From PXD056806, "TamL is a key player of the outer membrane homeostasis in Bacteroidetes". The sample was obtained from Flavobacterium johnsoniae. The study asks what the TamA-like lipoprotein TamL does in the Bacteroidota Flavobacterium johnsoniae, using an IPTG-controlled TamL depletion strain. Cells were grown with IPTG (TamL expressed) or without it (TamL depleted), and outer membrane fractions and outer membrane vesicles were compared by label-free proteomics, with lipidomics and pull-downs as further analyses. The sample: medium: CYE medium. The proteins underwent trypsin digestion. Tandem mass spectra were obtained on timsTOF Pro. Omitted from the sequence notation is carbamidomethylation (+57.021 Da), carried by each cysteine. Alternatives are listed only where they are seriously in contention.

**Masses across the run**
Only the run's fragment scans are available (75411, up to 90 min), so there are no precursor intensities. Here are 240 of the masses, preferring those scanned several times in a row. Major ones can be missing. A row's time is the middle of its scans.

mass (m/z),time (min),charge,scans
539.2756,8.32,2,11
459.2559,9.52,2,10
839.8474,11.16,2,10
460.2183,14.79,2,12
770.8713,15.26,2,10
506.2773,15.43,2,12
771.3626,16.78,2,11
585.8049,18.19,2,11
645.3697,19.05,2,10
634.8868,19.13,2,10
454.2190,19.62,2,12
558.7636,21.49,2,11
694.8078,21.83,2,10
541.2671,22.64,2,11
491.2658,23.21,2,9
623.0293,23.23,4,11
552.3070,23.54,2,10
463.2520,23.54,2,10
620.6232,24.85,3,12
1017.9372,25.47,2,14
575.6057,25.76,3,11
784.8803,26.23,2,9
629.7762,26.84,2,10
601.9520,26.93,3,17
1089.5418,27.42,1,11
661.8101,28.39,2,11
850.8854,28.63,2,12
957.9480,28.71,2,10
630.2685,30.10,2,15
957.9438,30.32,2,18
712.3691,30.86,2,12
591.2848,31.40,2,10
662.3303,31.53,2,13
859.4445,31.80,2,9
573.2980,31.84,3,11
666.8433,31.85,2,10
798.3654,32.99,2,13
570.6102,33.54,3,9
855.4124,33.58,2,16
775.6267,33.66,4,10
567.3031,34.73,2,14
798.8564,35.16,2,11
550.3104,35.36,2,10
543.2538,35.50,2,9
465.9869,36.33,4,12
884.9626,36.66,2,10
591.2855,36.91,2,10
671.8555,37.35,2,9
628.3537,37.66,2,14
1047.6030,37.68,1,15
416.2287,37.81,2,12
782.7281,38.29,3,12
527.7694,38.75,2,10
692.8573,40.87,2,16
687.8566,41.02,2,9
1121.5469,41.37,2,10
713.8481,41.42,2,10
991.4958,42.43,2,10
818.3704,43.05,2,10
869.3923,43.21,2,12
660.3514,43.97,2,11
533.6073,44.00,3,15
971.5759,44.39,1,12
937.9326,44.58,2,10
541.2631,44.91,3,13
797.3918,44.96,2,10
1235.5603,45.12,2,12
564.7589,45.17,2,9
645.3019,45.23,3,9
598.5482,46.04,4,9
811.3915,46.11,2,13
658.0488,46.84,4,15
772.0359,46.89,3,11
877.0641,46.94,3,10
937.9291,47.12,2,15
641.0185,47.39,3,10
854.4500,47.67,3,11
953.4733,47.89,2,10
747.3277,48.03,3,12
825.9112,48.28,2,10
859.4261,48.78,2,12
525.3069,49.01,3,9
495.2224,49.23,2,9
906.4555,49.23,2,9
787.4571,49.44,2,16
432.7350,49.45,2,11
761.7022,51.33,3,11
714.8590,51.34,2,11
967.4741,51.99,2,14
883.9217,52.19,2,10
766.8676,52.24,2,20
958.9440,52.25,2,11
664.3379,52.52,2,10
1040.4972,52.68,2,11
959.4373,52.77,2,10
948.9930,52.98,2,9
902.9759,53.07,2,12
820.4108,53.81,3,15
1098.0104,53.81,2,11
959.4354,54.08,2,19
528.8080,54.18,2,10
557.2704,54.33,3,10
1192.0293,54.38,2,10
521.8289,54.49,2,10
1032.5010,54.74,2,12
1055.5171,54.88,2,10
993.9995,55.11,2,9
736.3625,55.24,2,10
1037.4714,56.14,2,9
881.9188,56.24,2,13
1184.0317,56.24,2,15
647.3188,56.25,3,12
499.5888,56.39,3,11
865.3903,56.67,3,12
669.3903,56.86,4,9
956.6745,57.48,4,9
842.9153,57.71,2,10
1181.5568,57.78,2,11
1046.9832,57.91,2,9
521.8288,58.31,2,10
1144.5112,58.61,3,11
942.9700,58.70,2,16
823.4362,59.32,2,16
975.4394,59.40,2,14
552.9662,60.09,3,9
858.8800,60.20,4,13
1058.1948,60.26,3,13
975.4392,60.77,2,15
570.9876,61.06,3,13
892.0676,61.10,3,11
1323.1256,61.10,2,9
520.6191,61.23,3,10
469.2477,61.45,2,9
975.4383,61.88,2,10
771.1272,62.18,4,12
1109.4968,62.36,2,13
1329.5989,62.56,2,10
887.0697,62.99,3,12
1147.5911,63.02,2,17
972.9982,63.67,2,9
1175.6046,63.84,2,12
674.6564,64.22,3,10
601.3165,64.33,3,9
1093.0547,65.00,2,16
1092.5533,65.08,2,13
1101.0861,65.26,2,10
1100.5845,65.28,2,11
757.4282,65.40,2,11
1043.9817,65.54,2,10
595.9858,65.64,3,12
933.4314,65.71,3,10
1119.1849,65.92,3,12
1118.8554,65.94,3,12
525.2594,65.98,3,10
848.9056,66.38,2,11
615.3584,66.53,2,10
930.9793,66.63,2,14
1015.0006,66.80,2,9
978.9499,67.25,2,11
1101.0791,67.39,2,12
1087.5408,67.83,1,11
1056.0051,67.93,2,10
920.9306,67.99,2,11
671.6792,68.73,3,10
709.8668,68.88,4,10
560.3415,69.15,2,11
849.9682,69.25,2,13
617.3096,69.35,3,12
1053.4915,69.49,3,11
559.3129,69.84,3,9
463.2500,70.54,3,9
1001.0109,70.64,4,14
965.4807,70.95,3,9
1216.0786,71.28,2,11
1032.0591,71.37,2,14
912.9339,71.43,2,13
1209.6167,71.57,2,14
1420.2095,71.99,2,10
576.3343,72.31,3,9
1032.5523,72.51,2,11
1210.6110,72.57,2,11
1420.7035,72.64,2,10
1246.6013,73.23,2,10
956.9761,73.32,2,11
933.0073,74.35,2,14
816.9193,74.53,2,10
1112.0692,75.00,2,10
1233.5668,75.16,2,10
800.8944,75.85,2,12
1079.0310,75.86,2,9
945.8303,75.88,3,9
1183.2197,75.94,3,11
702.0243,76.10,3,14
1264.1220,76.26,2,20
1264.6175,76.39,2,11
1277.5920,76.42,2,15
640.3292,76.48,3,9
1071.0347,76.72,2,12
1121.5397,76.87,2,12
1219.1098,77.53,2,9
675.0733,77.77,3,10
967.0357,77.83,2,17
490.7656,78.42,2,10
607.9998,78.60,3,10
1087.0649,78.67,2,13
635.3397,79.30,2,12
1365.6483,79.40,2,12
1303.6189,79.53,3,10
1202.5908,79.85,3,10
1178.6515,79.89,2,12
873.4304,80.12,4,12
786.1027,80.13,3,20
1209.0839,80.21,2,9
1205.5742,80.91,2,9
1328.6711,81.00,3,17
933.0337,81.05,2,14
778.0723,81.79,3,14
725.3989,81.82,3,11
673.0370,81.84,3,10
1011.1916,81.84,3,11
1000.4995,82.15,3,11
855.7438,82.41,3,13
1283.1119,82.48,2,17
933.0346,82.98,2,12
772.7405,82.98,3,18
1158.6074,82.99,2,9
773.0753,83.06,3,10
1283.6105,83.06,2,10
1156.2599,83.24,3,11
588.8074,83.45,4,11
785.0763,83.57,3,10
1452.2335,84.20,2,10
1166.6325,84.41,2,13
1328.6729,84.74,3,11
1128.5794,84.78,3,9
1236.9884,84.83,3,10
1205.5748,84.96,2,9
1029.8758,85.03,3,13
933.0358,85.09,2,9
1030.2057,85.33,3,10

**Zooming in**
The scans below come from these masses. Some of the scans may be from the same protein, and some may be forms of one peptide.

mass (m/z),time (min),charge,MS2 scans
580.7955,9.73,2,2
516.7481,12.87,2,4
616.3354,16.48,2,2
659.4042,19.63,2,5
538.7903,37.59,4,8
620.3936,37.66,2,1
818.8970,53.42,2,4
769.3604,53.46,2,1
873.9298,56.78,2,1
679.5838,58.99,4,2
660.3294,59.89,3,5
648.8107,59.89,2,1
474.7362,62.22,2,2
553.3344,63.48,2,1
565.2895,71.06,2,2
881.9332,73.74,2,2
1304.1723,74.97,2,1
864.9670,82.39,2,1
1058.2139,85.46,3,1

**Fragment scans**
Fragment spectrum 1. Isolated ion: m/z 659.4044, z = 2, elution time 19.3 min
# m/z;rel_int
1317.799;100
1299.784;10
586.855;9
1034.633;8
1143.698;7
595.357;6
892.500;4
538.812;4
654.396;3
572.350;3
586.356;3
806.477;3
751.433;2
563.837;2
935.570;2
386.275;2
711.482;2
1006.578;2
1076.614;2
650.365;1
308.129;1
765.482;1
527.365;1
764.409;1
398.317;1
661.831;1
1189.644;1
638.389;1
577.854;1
Peaks accounted for:
ion	m/z
y6	654.396
y8 +TH	892.500
y10 +AL	1076.614
y10^2	538.812
y11^2 +L	595.357
b5	527.365
b7 +HS	751.433
b9 +AL	935.570
b10 +V	1034.633
b11^2 +H	586.356
y11-NH3^2	586.855
precursor	1317.799
Best candidate: KLALTHSALVHK, probability 99%

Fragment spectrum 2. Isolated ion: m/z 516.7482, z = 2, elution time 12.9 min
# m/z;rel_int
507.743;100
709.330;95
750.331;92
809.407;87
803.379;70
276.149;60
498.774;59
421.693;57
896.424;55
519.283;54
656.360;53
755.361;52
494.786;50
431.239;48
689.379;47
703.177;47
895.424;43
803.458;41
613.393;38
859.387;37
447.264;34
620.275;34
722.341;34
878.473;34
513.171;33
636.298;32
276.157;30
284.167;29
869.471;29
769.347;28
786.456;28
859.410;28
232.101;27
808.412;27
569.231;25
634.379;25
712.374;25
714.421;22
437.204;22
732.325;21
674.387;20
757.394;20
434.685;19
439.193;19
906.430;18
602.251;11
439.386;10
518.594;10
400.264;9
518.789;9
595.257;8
Peaks accounted for:
ion	m/z
y2 +HK	284.167
y3 +F	431.239
y5 +DY	709.330
y6 +V	808.412
y7 +S	895.424
b4	439.193
b5 +Y	602.251
b7-H2O^2	434.685
precursor-H2O^2	507.743
Best candidate: HSVDYFHK, probability 99%

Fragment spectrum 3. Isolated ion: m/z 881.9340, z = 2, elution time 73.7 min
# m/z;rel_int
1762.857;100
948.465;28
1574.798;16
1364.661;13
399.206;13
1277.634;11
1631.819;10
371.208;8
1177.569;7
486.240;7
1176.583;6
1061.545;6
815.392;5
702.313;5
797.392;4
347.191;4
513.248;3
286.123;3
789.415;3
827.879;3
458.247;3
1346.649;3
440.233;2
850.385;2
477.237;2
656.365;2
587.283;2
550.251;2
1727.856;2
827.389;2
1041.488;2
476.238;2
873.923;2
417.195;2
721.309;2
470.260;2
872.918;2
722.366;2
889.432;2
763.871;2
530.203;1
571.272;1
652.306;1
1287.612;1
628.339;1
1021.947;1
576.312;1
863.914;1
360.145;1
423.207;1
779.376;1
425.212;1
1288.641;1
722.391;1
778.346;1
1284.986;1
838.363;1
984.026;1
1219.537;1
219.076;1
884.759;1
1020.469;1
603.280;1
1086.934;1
Peaks accounted for:
ion	m/z
y3 +AEK	347.191
y4 +E	476.238
y6 +FV	722.366
y8 +PE	948.465
y9 +L	1061.545
y10 +D	1176.583
y11 +T	1277.634
y12 +S	1364.661
y14 +PI	1574.798
y15 +G	1631.819
b3 +MGP	286.123
b4 +I	399.206
b5 +S	486.240
b6 +T	587.283
b7 +D	702.313
b8 +L	815.392
b10 +PE	1041.488
b12 +FV	1287.612
y12-H2O	1346.649
y14-NH3^2	779.376
b8-H2O	797.392
a5	458.247
precursor-H2O^2	872.918
precursor	1762.857
internal-ISTD	417.195
Best candidate: MGPISTDLPEFVEAEK, probability 99%

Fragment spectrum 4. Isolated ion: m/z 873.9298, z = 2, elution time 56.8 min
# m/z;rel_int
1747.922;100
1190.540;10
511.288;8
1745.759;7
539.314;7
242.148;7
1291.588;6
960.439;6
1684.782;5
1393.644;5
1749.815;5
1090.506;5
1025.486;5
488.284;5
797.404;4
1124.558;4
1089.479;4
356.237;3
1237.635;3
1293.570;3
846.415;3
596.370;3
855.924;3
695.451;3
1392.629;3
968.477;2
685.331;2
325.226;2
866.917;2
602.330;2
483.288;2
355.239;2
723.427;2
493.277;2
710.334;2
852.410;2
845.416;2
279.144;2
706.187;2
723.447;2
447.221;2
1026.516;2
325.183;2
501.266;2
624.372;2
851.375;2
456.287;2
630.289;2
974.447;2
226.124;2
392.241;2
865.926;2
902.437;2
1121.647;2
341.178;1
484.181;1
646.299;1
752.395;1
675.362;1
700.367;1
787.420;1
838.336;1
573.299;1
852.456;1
Peaks accounted for:
ion	m/z
y4	488.284
y5 +N	602.330
y7 +QD	845.416
y8 +D	960.439
y9 +E	1089.479
y10 +T	1190.540
y11 +T	1291.588
y11^2	646.299
y12 +T	1392.629
b2 +LQ	242.148
b3 +I	355.239
b4 +T	456.287
b7 +TTE	787.420
b8 +D	902.437
b5-H2O	539.314
internal-NPL	325.183
Best candidate: LQITTTEDQDNPLMK, probability 99%

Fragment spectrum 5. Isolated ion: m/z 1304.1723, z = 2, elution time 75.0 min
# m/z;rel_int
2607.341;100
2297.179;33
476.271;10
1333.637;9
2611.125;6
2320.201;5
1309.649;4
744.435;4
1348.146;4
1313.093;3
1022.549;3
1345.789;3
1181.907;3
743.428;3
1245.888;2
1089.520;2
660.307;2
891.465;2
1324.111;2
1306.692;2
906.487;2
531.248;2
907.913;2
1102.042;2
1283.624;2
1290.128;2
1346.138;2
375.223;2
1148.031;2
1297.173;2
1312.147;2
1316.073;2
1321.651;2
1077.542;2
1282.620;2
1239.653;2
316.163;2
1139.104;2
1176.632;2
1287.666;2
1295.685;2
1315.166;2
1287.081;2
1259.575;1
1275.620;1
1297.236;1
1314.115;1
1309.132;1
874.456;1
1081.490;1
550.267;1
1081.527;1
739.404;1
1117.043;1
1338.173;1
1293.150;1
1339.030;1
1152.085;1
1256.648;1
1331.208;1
Peaks accounted for:
ion	m/z
y3 +VEK	375.223
y4 +T	476.271
y7 +PGI	743.428
y8 +Y	906.487
y10 +GN	1077.542
y11 +V	1176.632
y21	2320.201
b8	891.465
y12-NH3	1287.666
y21-NH3^2	1152.085
b5-H2O	531.248
b6-NH3	660.307
precursor-NH3^2	1295.685
precursor	2607.341
Best candidate: TSVFNQLTGLNQQVGNYPGITVEK, probability 90%

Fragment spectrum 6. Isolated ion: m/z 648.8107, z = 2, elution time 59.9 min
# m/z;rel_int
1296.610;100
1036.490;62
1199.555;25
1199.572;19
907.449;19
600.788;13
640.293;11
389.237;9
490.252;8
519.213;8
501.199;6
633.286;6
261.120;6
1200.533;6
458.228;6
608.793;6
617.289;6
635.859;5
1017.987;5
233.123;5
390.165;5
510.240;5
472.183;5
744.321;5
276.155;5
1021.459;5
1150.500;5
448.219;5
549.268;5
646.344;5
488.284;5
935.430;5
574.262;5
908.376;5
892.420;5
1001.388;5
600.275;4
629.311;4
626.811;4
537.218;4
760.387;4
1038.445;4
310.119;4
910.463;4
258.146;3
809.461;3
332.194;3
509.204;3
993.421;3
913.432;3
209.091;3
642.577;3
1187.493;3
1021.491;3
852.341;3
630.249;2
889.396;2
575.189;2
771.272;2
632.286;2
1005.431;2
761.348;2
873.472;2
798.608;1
Peaks accounted for:
ion	m/z
y2 +EK	276.155
y3 +L	389.237
y5 +QE	646.344
y6 +N	760.387
y7 +F	907.449
y8 +E	1036.490
y9 +Y	1199.555
y9^2	600.275
b2 +PY	261.120
b3 +E	390.165
b7	908.376
b8 +L	1021.459
b9 +E	1150.500
y2-H2O	258.146
y5-NH3	629.311
y8-NH3^2	510.240
precursor-NH3^2	640.293
precursor	1296.610
Best candidate: PYEFNQELEK, probability 99%

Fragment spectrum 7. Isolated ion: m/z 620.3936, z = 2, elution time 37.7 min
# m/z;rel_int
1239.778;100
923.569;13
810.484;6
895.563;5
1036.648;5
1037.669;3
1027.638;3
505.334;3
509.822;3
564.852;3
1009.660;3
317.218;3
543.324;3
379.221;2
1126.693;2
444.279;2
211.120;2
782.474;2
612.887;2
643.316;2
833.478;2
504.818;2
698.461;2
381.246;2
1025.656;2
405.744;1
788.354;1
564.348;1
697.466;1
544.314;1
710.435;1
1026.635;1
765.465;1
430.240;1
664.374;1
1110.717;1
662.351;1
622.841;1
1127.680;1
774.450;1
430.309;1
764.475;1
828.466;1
Peaks accounted for:
ion	m/z
y3 +IGK	317.218
y4 +I	430.309
y9	1027.638
y10 +V	1126.693
b7	810.484
b7^2	405.744
b8 +I	923.569
b9 +I	1036.648
b6-H2O	664.374
b9-H2O^2	509.822
precursor	1239.778
Best candidate: LVQARNKIIGK, probability 90%

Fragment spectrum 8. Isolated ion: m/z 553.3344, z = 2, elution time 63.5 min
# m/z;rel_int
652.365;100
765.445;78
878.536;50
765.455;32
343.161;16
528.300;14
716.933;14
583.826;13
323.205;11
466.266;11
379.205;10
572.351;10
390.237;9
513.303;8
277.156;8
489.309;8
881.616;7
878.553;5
Peaks accounted for:
ion	m/z
y4	489.309
y5 +Y	652.365
y6 +I	765.455
y7 +L	878.536
b3-H2O	323.205
internal-IY	277.156
internal-LIY	390.237
Best candidate: NLLIYTQIK, probability 99%

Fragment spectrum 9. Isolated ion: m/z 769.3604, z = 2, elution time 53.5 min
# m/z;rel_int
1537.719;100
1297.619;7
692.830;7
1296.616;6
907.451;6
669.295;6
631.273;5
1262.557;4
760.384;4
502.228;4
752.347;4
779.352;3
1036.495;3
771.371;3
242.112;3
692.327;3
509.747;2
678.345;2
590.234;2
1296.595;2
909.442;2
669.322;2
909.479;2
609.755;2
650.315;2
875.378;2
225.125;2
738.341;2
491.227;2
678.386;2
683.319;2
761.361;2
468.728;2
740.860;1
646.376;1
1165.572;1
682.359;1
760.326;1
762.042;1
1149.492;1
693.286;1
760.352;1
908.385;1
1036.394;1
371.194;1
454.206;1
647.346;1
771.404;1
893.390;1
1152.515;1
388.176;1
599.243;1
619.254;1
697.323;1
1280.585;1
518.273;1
Compared with scan 6, this peptide measures about 241.10 Da heavier. Recurring here: scan 6's y6, y7 and y8. Moved by the same mass: that scan's b2 to 502.228 (b5 here), b3 to 631.273 (b6 here), b7 to 1149.492 (b10 here), b8 to 1262.557 (b11 here).
Peaks accounted for:
ion	m/z
y4	518.273
y6 +NQ	760.384
y7 +F	907.451
y8 +E	1036.495
y10 +PY	1296.616
y11^2 +S	692.327
b3 +PGS	242.112
b5 +PY	502.228
b6 +E	631.273
b10	1149.492
b11 +L	1262.557
y8-H2O^2	509.747
y11-H2O^2	683.319
b7-H2O	760.326
precursor-H2O^2	760.352
precursor	1537.719
internal-QEL	371.194
y10 iso1	1297.619
Best candidate: PGSPYEFNQELEK, probability 99%

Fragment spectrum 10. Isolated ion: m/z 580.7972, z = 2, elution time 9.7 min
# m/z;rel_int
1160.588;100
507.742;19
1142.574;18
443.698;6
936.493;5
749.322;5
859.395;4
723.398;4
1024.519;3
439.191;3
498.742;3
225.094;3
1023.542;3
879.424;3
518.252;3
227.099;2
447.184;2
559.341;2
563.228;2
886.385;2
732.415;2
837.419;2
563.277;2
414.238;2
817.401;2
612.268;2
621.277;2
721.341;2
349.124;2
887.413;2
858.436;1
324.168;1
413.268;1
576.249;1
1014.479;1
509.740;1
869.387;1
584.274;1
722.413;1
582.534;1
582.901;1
Compared with scan 2, the neutral mass is about 128.10 Da heavier. Shared peaks include scan 2's b4. Moved by the same mass: that scan's y3 to 559.341 (y4 here), y5 to 837.419 (y6 here), y6 to 936.493 (y7 here), y7 to 1023.542 (y8 here).
Peaks accounted for:
ion	m/z
y4	559.341
y5 +Y	722.413
y6 +D	837.419
y7 +V	936.493
y8 +S	1023.542
b2 +HS	225.094
b3 +V	324.168
b4 +D	439.191
b6 +YF	749.322
b7 +H	886.385
b7^2	443.698
b8 +K	1014.479
b8^2	507.742
b8-H2O^2	498.742
precursor	1160.588
internal-DYFH	563.228
Best candidate: HSVDYFHKK, probability 99%

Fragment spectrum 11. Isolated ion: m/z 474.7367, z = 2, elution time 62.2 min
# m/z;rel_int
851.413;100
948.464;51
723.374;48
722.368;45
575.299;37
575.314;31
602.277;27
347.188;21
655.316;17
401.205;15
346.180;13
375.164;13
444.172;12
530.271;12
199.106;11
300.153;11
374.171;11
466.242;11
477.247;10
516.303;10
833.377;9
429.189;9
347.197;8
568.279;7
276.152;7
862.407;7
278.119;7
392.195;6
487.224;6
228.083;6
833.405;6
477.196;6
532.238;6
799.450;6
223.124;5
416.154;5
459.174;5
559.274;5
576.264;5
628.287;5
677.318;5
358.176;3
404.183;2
Peaks accounted for:
ion	m/z
y2 +EK	276.152
y3 +A	347.188
y5 +VE	575.299
y6 +F	722.368
y7 +E	851.413
b3 +PEF	374.171
b5 +VE	602.277
y7-H2O	833.405
b6-H2O	655.316
a2	199.106
a3	346.180
precursor	948.464
internal-VEA	300.153
Best candidate: PEFVEAEK, probability 98%

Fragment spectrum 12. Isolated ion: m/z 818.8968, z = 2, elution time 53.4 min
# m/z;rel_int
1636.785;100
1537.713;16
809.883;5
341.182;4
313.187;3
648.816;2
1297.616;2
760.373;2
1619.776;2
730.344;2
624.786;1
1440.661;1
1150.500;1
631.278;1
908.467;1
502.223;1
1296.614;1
Relative to scan 9, this peptide measures about 99.07 Da heavier. Shared peaks include that scan's y6 and y10. Moved by the same mass: scan 9's b3 to 341.182 (b4 here), b6 to 730.344 (b7 here).
Peaks accounted for:
ion	m/z
y6	760.373
y10	1296.614
y10^2	648.816
y12 +GS	1440.661
y13 +P	1537.713
b4	341.182
b7 +PYE	730.344
a4	313.187
precursor-H2O^2	809.883
precursor	1636.785
Best candidate: VPGSPYEFNQELEK, probability 90%

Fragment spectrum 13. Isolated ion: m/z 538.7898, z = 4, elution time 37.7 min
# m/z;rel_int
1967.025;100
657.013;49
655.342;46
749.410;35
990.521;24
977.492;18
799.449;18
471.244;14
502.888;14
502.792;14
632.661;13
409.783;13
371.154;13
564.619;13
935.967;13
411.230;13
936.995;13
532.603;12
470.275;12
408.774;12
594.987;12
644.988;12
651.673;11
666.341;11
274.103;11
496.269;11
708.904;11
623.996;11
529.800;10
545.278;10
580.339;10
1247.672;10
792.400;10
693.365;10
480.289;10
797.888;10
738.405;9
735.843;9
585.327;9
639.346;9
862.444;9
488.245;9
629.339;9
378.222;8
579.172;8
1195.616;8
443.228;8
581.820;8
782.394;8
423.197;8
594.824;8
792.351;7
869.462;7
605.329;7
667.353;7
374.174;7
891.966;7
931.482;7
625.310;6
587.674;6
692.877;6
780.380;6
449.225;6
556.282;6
Peaks accounted for:
ion	m/z
y5	666.341
y6 +N	780.380
y8 +PL	990.521
y10 +KE	1247.672
y11^2 +H	692.877
y12^2 +L	749.410
y15^2 +DAV	891.966
y15^3	594.987
y16^3 +S	623.996
y17 +P	1967.025
b6	556.282
b7 +V	655.342
b11^2	581.820
b14^3 +PLN	496.269
internal-SDA	274.103
internal-PSDA	371.154
Best candidate: GKPSDAVLHKEPLNYENIK, probability 99%

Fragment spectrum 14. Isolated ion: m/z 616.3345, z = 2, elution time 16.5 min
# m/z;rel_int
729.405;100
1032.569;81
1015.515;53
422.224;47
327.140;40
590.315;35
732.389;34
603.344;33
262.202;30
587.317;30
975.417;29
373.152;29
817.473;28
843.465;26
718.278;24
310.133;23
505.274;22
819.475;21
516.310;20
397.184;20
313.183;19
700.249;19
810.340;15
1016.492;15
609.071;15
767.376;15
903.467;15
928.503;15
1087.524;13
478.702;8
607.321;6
Peaks accounted for:
ion	m/z
y4	516.310
y5 +S	603.344
y7 +LT	817.473
y9 +SQ	1032.569
y8-NH3	928.503
b4-H2O	397.184
precursor-H2O^2	607.321
Best candidate: AQSQLTSQQIK, probability 90%

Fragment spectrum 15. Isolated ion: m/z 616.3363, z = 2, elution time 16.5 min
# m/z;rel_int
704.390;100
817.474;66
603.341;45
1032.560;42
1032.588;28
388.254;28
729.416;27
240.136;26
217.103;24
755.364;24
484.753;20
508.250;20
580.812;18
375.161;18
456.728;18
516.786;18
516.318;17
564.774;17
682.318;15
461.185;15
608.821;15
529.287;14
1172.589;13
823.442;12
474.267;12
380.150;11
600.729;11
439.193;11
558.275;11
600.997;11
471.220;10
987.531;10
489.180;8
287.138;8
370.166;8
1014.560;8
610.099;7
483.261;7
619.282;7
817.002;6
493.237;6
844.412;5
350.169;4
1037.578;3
The same precursor as scan 14 and at about the same time. Recurring here: that scan's y4, y5, y7 and y9.
Peaks accounted for:
ion	m/z
y3 +QIK	388.254
y4 +Q	516.318
y5 +S	603.341
y6 +T	704.390
y7 +L	817.474
y9 +SQ	1032.560
y9^2	516.786
y10^2 +Q	580.812
b3 +AQS	287.138
b8	844.412
y9-H2O	1014.560
Best candidate: AQSQLTSQQIK, probability 99%

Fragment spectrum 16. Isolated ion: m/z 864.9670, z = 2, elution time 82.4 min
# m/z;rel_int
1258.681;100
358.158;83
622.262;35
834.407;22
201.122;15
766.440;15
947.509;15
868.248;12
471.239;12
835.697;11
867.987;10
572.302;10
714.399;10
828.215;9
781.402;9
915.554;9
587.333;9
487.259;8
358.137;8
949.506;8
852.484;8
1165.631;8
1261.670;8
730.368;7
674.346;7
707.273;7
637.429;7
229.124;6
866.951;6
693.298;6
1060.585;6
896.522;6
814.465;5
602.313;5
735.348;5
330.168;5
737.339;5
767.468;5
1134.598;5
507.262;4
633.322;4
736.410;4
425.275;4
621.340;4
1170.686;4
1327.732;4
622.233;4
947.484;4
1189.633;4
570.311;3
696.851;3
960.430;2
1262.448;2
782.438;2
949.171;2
Peaks accounted for:
ion	m/z
y5	622.262
y6 +I	735.348
y7 +V	834.407
y8 +L	947.509
y9 +I	1060.585
y11 +PT	1258.681
b3 +DLE	358.158
b4 +I	471.239
b7 +PTI	782.438
y10-H2O^2	572.302
y11-NH3^2	621.340
a2	201.122
a3	330.168
internal-IPTI	425.275
internal-PTILVI	637.429
Best candidate: DLEIPTILVINMSDR, probability 99%

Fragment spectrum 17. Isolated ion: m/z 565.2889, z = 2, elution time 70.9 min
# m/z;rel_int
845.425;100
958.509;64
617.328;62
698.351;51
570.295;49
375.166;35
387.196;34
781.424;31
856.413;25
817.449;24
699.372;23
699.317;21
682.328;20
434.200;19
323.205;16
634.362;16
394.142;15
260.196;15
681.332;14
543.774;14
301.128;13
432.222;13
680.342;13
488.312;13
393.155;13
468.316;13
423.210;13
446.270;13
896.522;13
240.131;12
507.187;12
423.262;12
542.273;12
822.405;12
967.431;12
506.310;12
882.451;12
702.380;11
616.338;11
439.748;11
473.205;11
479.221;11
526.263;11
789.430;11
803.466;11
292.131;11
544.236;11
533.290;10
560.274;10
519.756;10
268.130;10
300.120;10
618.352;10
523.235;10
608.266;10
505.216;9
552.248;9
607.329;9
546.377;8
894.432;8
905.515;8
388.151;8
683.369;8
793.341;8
Peaks accounted for:
ion	m/z
y2 +LK	260.196
y3 +Y	423.262
y4 +M[+15.9949]	570.295
y5 +Q	698.351
y6 +F	845.425
y6^2	423.210
y7 +L	958.509
b4	432.222
b5 +Q	560.274
y5-NH3	681.332
y6-CH4SO	781.424
b3-NH3	268.130
b5-H2O	542.273
precursor-CH4SO^2	533.290
internal-QM[+15.9949]YL	552.248
Best candidate: GNLFQM[+15.9949]YLK, probability 99%

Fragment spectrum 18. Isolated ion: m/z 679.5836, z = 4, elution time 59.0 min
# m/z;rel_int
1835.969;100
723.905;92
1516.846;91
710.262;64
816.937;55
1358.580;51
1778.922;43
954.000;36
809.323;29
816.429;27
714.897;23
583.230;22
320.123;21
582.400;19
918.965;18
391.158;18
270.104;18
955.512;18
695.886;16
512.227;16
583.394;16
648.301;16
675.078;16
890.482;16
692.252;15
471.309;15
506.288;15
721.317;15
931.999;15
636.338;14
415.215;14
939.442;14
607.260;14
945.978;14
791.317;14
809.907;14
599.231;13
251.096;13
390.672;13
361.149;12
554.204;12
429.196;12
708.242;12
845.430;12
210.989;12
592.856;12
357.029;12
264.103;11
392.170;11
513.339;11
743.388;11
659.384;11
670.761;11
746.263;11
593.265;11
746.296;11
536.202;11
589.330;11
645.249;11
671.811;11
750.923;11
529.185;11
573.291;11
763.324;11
Peaks accounted for:
ion	m/z
y5	582.400
y11^2	659.384
y14 +AGA	1516.846
y14^3	506.288
y15^2 +D	816.429
y16 +F	1778.922
y17 +G	1835.969
y18^2 +A	954.000
y18^3	636.338
b6	710.262
b7 +V	809.323
y10-H2O^2	592.856
y13-NH3^2	714.897
b6-H2O	692.252
b7-H2O	791.317
precursor-H2O^4	675.078
internal-GFD	320.123
Best candidate: SEDYSQVAGFDAGADDYITKPIKPK, probability 90%

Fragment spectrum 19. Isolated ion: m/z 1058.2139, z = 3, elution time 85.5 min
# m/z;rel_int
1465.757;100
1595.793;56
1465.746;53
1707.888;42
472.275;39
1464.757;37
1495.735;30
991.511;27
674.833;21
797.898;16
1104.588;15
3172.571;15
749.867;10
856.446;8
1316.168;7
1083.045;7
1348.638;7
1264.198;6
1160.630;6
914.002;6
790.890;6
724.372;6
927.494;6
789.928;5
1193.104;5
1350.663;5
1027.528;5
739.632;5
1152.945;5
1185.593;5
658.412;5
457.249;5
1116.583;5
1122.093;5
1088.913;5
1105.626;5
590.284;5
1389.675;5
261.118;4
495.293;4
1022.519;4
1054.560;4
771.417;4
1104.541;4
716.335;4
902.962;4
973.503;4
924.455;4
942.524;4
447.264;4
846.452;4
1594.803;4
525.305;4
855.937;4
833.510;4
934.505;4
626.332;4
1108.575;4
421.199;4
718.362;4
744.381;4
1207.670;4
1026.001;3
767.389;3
Peaks accounted for:
ion	m/z
y4	472.275
y8	934.505
y9 +G	991.511
y10 +I	1104.588
y13 +PYT	1465.757
y14^2 +L	789.928
b10	942.524
b13 +ADG	1185.593
b14 +Y	1348.638
b15 +F	1495.735
b16 +V	1594.803
b17 +L	1707.888
y5-H2O	525.305
y9-H2O	973.503
y13-H2O^2	724.372
b6-H2O	495.293
b7-H2O	626.332
Best candidate: LGASALMQGLADGYFVLPYTIGDYLAPDIK, probability 90%

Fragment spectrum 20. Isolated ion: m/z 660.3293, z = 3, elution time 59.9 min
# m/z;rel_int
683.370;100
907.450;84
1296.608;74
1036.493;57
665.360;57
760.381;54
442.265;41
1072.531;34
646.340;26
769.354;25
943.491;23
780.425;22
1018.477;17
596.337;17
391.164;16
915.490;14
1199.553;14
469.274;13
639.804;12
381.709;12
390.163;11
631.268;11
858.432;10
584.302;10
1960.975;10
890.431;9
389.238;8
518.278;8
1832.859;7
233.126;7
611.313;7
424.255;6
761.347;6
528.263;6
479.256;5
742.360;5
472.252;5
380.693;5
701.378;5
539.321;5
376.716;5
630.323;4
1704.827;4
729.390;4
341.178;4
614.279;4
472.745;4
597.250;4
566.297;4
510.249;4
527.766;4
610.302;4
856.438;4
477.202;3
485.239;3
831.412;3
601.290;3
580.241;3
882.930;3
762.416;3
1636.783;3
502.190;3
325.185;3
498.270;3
Against scan 12, the neutral mass is about 342.19 Da heavier. Shared peaks include that scan's y6 and y10. Shifted by that mass: that scan's b4 to 683.370 (b7 here), b7 to 1072.531 (b10 here).
Peaks accounted for:
ion	m/z
y3 +LEK	389.238
y4 +E	518.278
y5 +Q	646.340
y6 +N	760.381
y6^2	380.693
y7 +F	907.450
y8 +E	1036.493
y9 +Y	1199.553
y10 +P	1296.608
y13^2 +PGS	769.354
y14 +V	1636.783
y15^2 +K	882.930
b4	442.265
b5 +P	539.321
b6 +G	596.337
b7 +S	683.370
b8 +P	780.425
b9 +Y	943.491
b9^2	472.252
b10 +E	1072.531
b11^2 +F	610.302
b16	1832.859
y7-NH3	890.431
y8-H2O	1018.477
y10-H2O^2	639.804
b3-H2O	325.185
b4-H2O	424.255
b7-H2O	665.360
b8-H2O	762.416
b8-H2O^2	381.709
b10-H2O^2	527.766
b11-H2O^2	601.290
a9	915.490
internal-PYE	390.163
internal-PGSPYE	631.268
Best candidate: DVKVPGSPYEFNQELEK, probability 99%

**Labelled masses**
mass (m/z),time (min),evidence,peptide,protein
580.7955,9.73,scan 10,HSVDYFHKK,succinate dehydrogenase (A0A1M5S6G5)
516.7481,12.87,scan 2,HSVDYFHK,succinate dehydrogenase (A0A1M5S6G5)
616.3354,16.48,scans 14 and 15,AQSQLTSQQIK,"Heavy metal efflux pump, CzcA family (A5FCY3)"
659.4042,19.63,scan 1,KLALTHSALVHK,rpmI
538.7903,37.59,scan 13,GKPSDAVLHKEPLNYENIK,succinate dehydrogenase (A0A1M5S6G5)
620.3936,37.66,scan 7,LVQARNKIIGK,"HRNR of Homo sapiens, a contaminant"
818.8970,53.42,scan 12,VPGSPYEFNQELEK,succinate dehydrogenase (A0A1M5S6G5)
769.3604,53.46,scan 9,PGSPYEFNQELEK,succinate dehydrogenase (A0A1M5S6G5)
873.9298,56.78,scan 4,LQITTTEDQDNPLMK,Superoxide dismutase (A0A1M5PEC3)
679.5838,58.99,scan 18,SEDYSQVAGFDAGADDYITKPIKPK,Phosphate regulon transcriptional regulatory protein PhoB (A0A1M5TCE9)
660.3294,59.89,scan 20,DVKVPGSPYEFNQELEK,succinate dehydrogenase (A0A1M5S6G5)
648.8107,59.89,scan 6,PYEFNQELEK,succinate dehydrogenase (A0A1M5S6G5)
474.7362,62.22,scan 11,PEFVEAEK,succinate dehydrogenase (A0A1M5S6G5)
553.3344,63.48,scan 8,NLLIYTQIK,Ferrous iron transport protein B (A0A1M5RGG4)
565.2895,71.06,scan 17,GNLFQM[+15.9949]YLK,succinate dehydrogenase (A0A1M5S6G5)
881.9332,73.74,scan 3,MGPISTDLPEFVEAEK,succinate dehydrogenase (A0A1M5S6G5)
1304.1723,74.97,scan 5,TSVFNQLTGLNQQVGNYPGITVEK,Ferrous iron transport protein B (A0A1M5RGG4)
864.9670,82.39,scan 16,DLEIPTILVINMSDR,Ferrous iron transport protein B (A0A1M5RGG4)
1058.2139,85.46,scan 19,LGASALMQGLADGYFVLPYTIGDYLAPDIK,succinate dehydrogenase (A0A1M5S6G5)

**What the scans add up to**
- Scans 2, 3, 6, 9, 10, 11, 12, 13, 17, 19 and 20: 11 peptides of succinate dehydrogenase (SAMN05444388_109143, A0A1M5S6G5). These scans cover residues 403-411, 464-509, 525-533, 568-584 and 641-659 of its 666 residues.
- Scans 5, 8 and 16: 3 peptides of Ferrous iron transport protein B (SAMN05444388_108139, A0A1M5RGG4). These scans cover residues 19-42 and 104-127 of its 699 residues.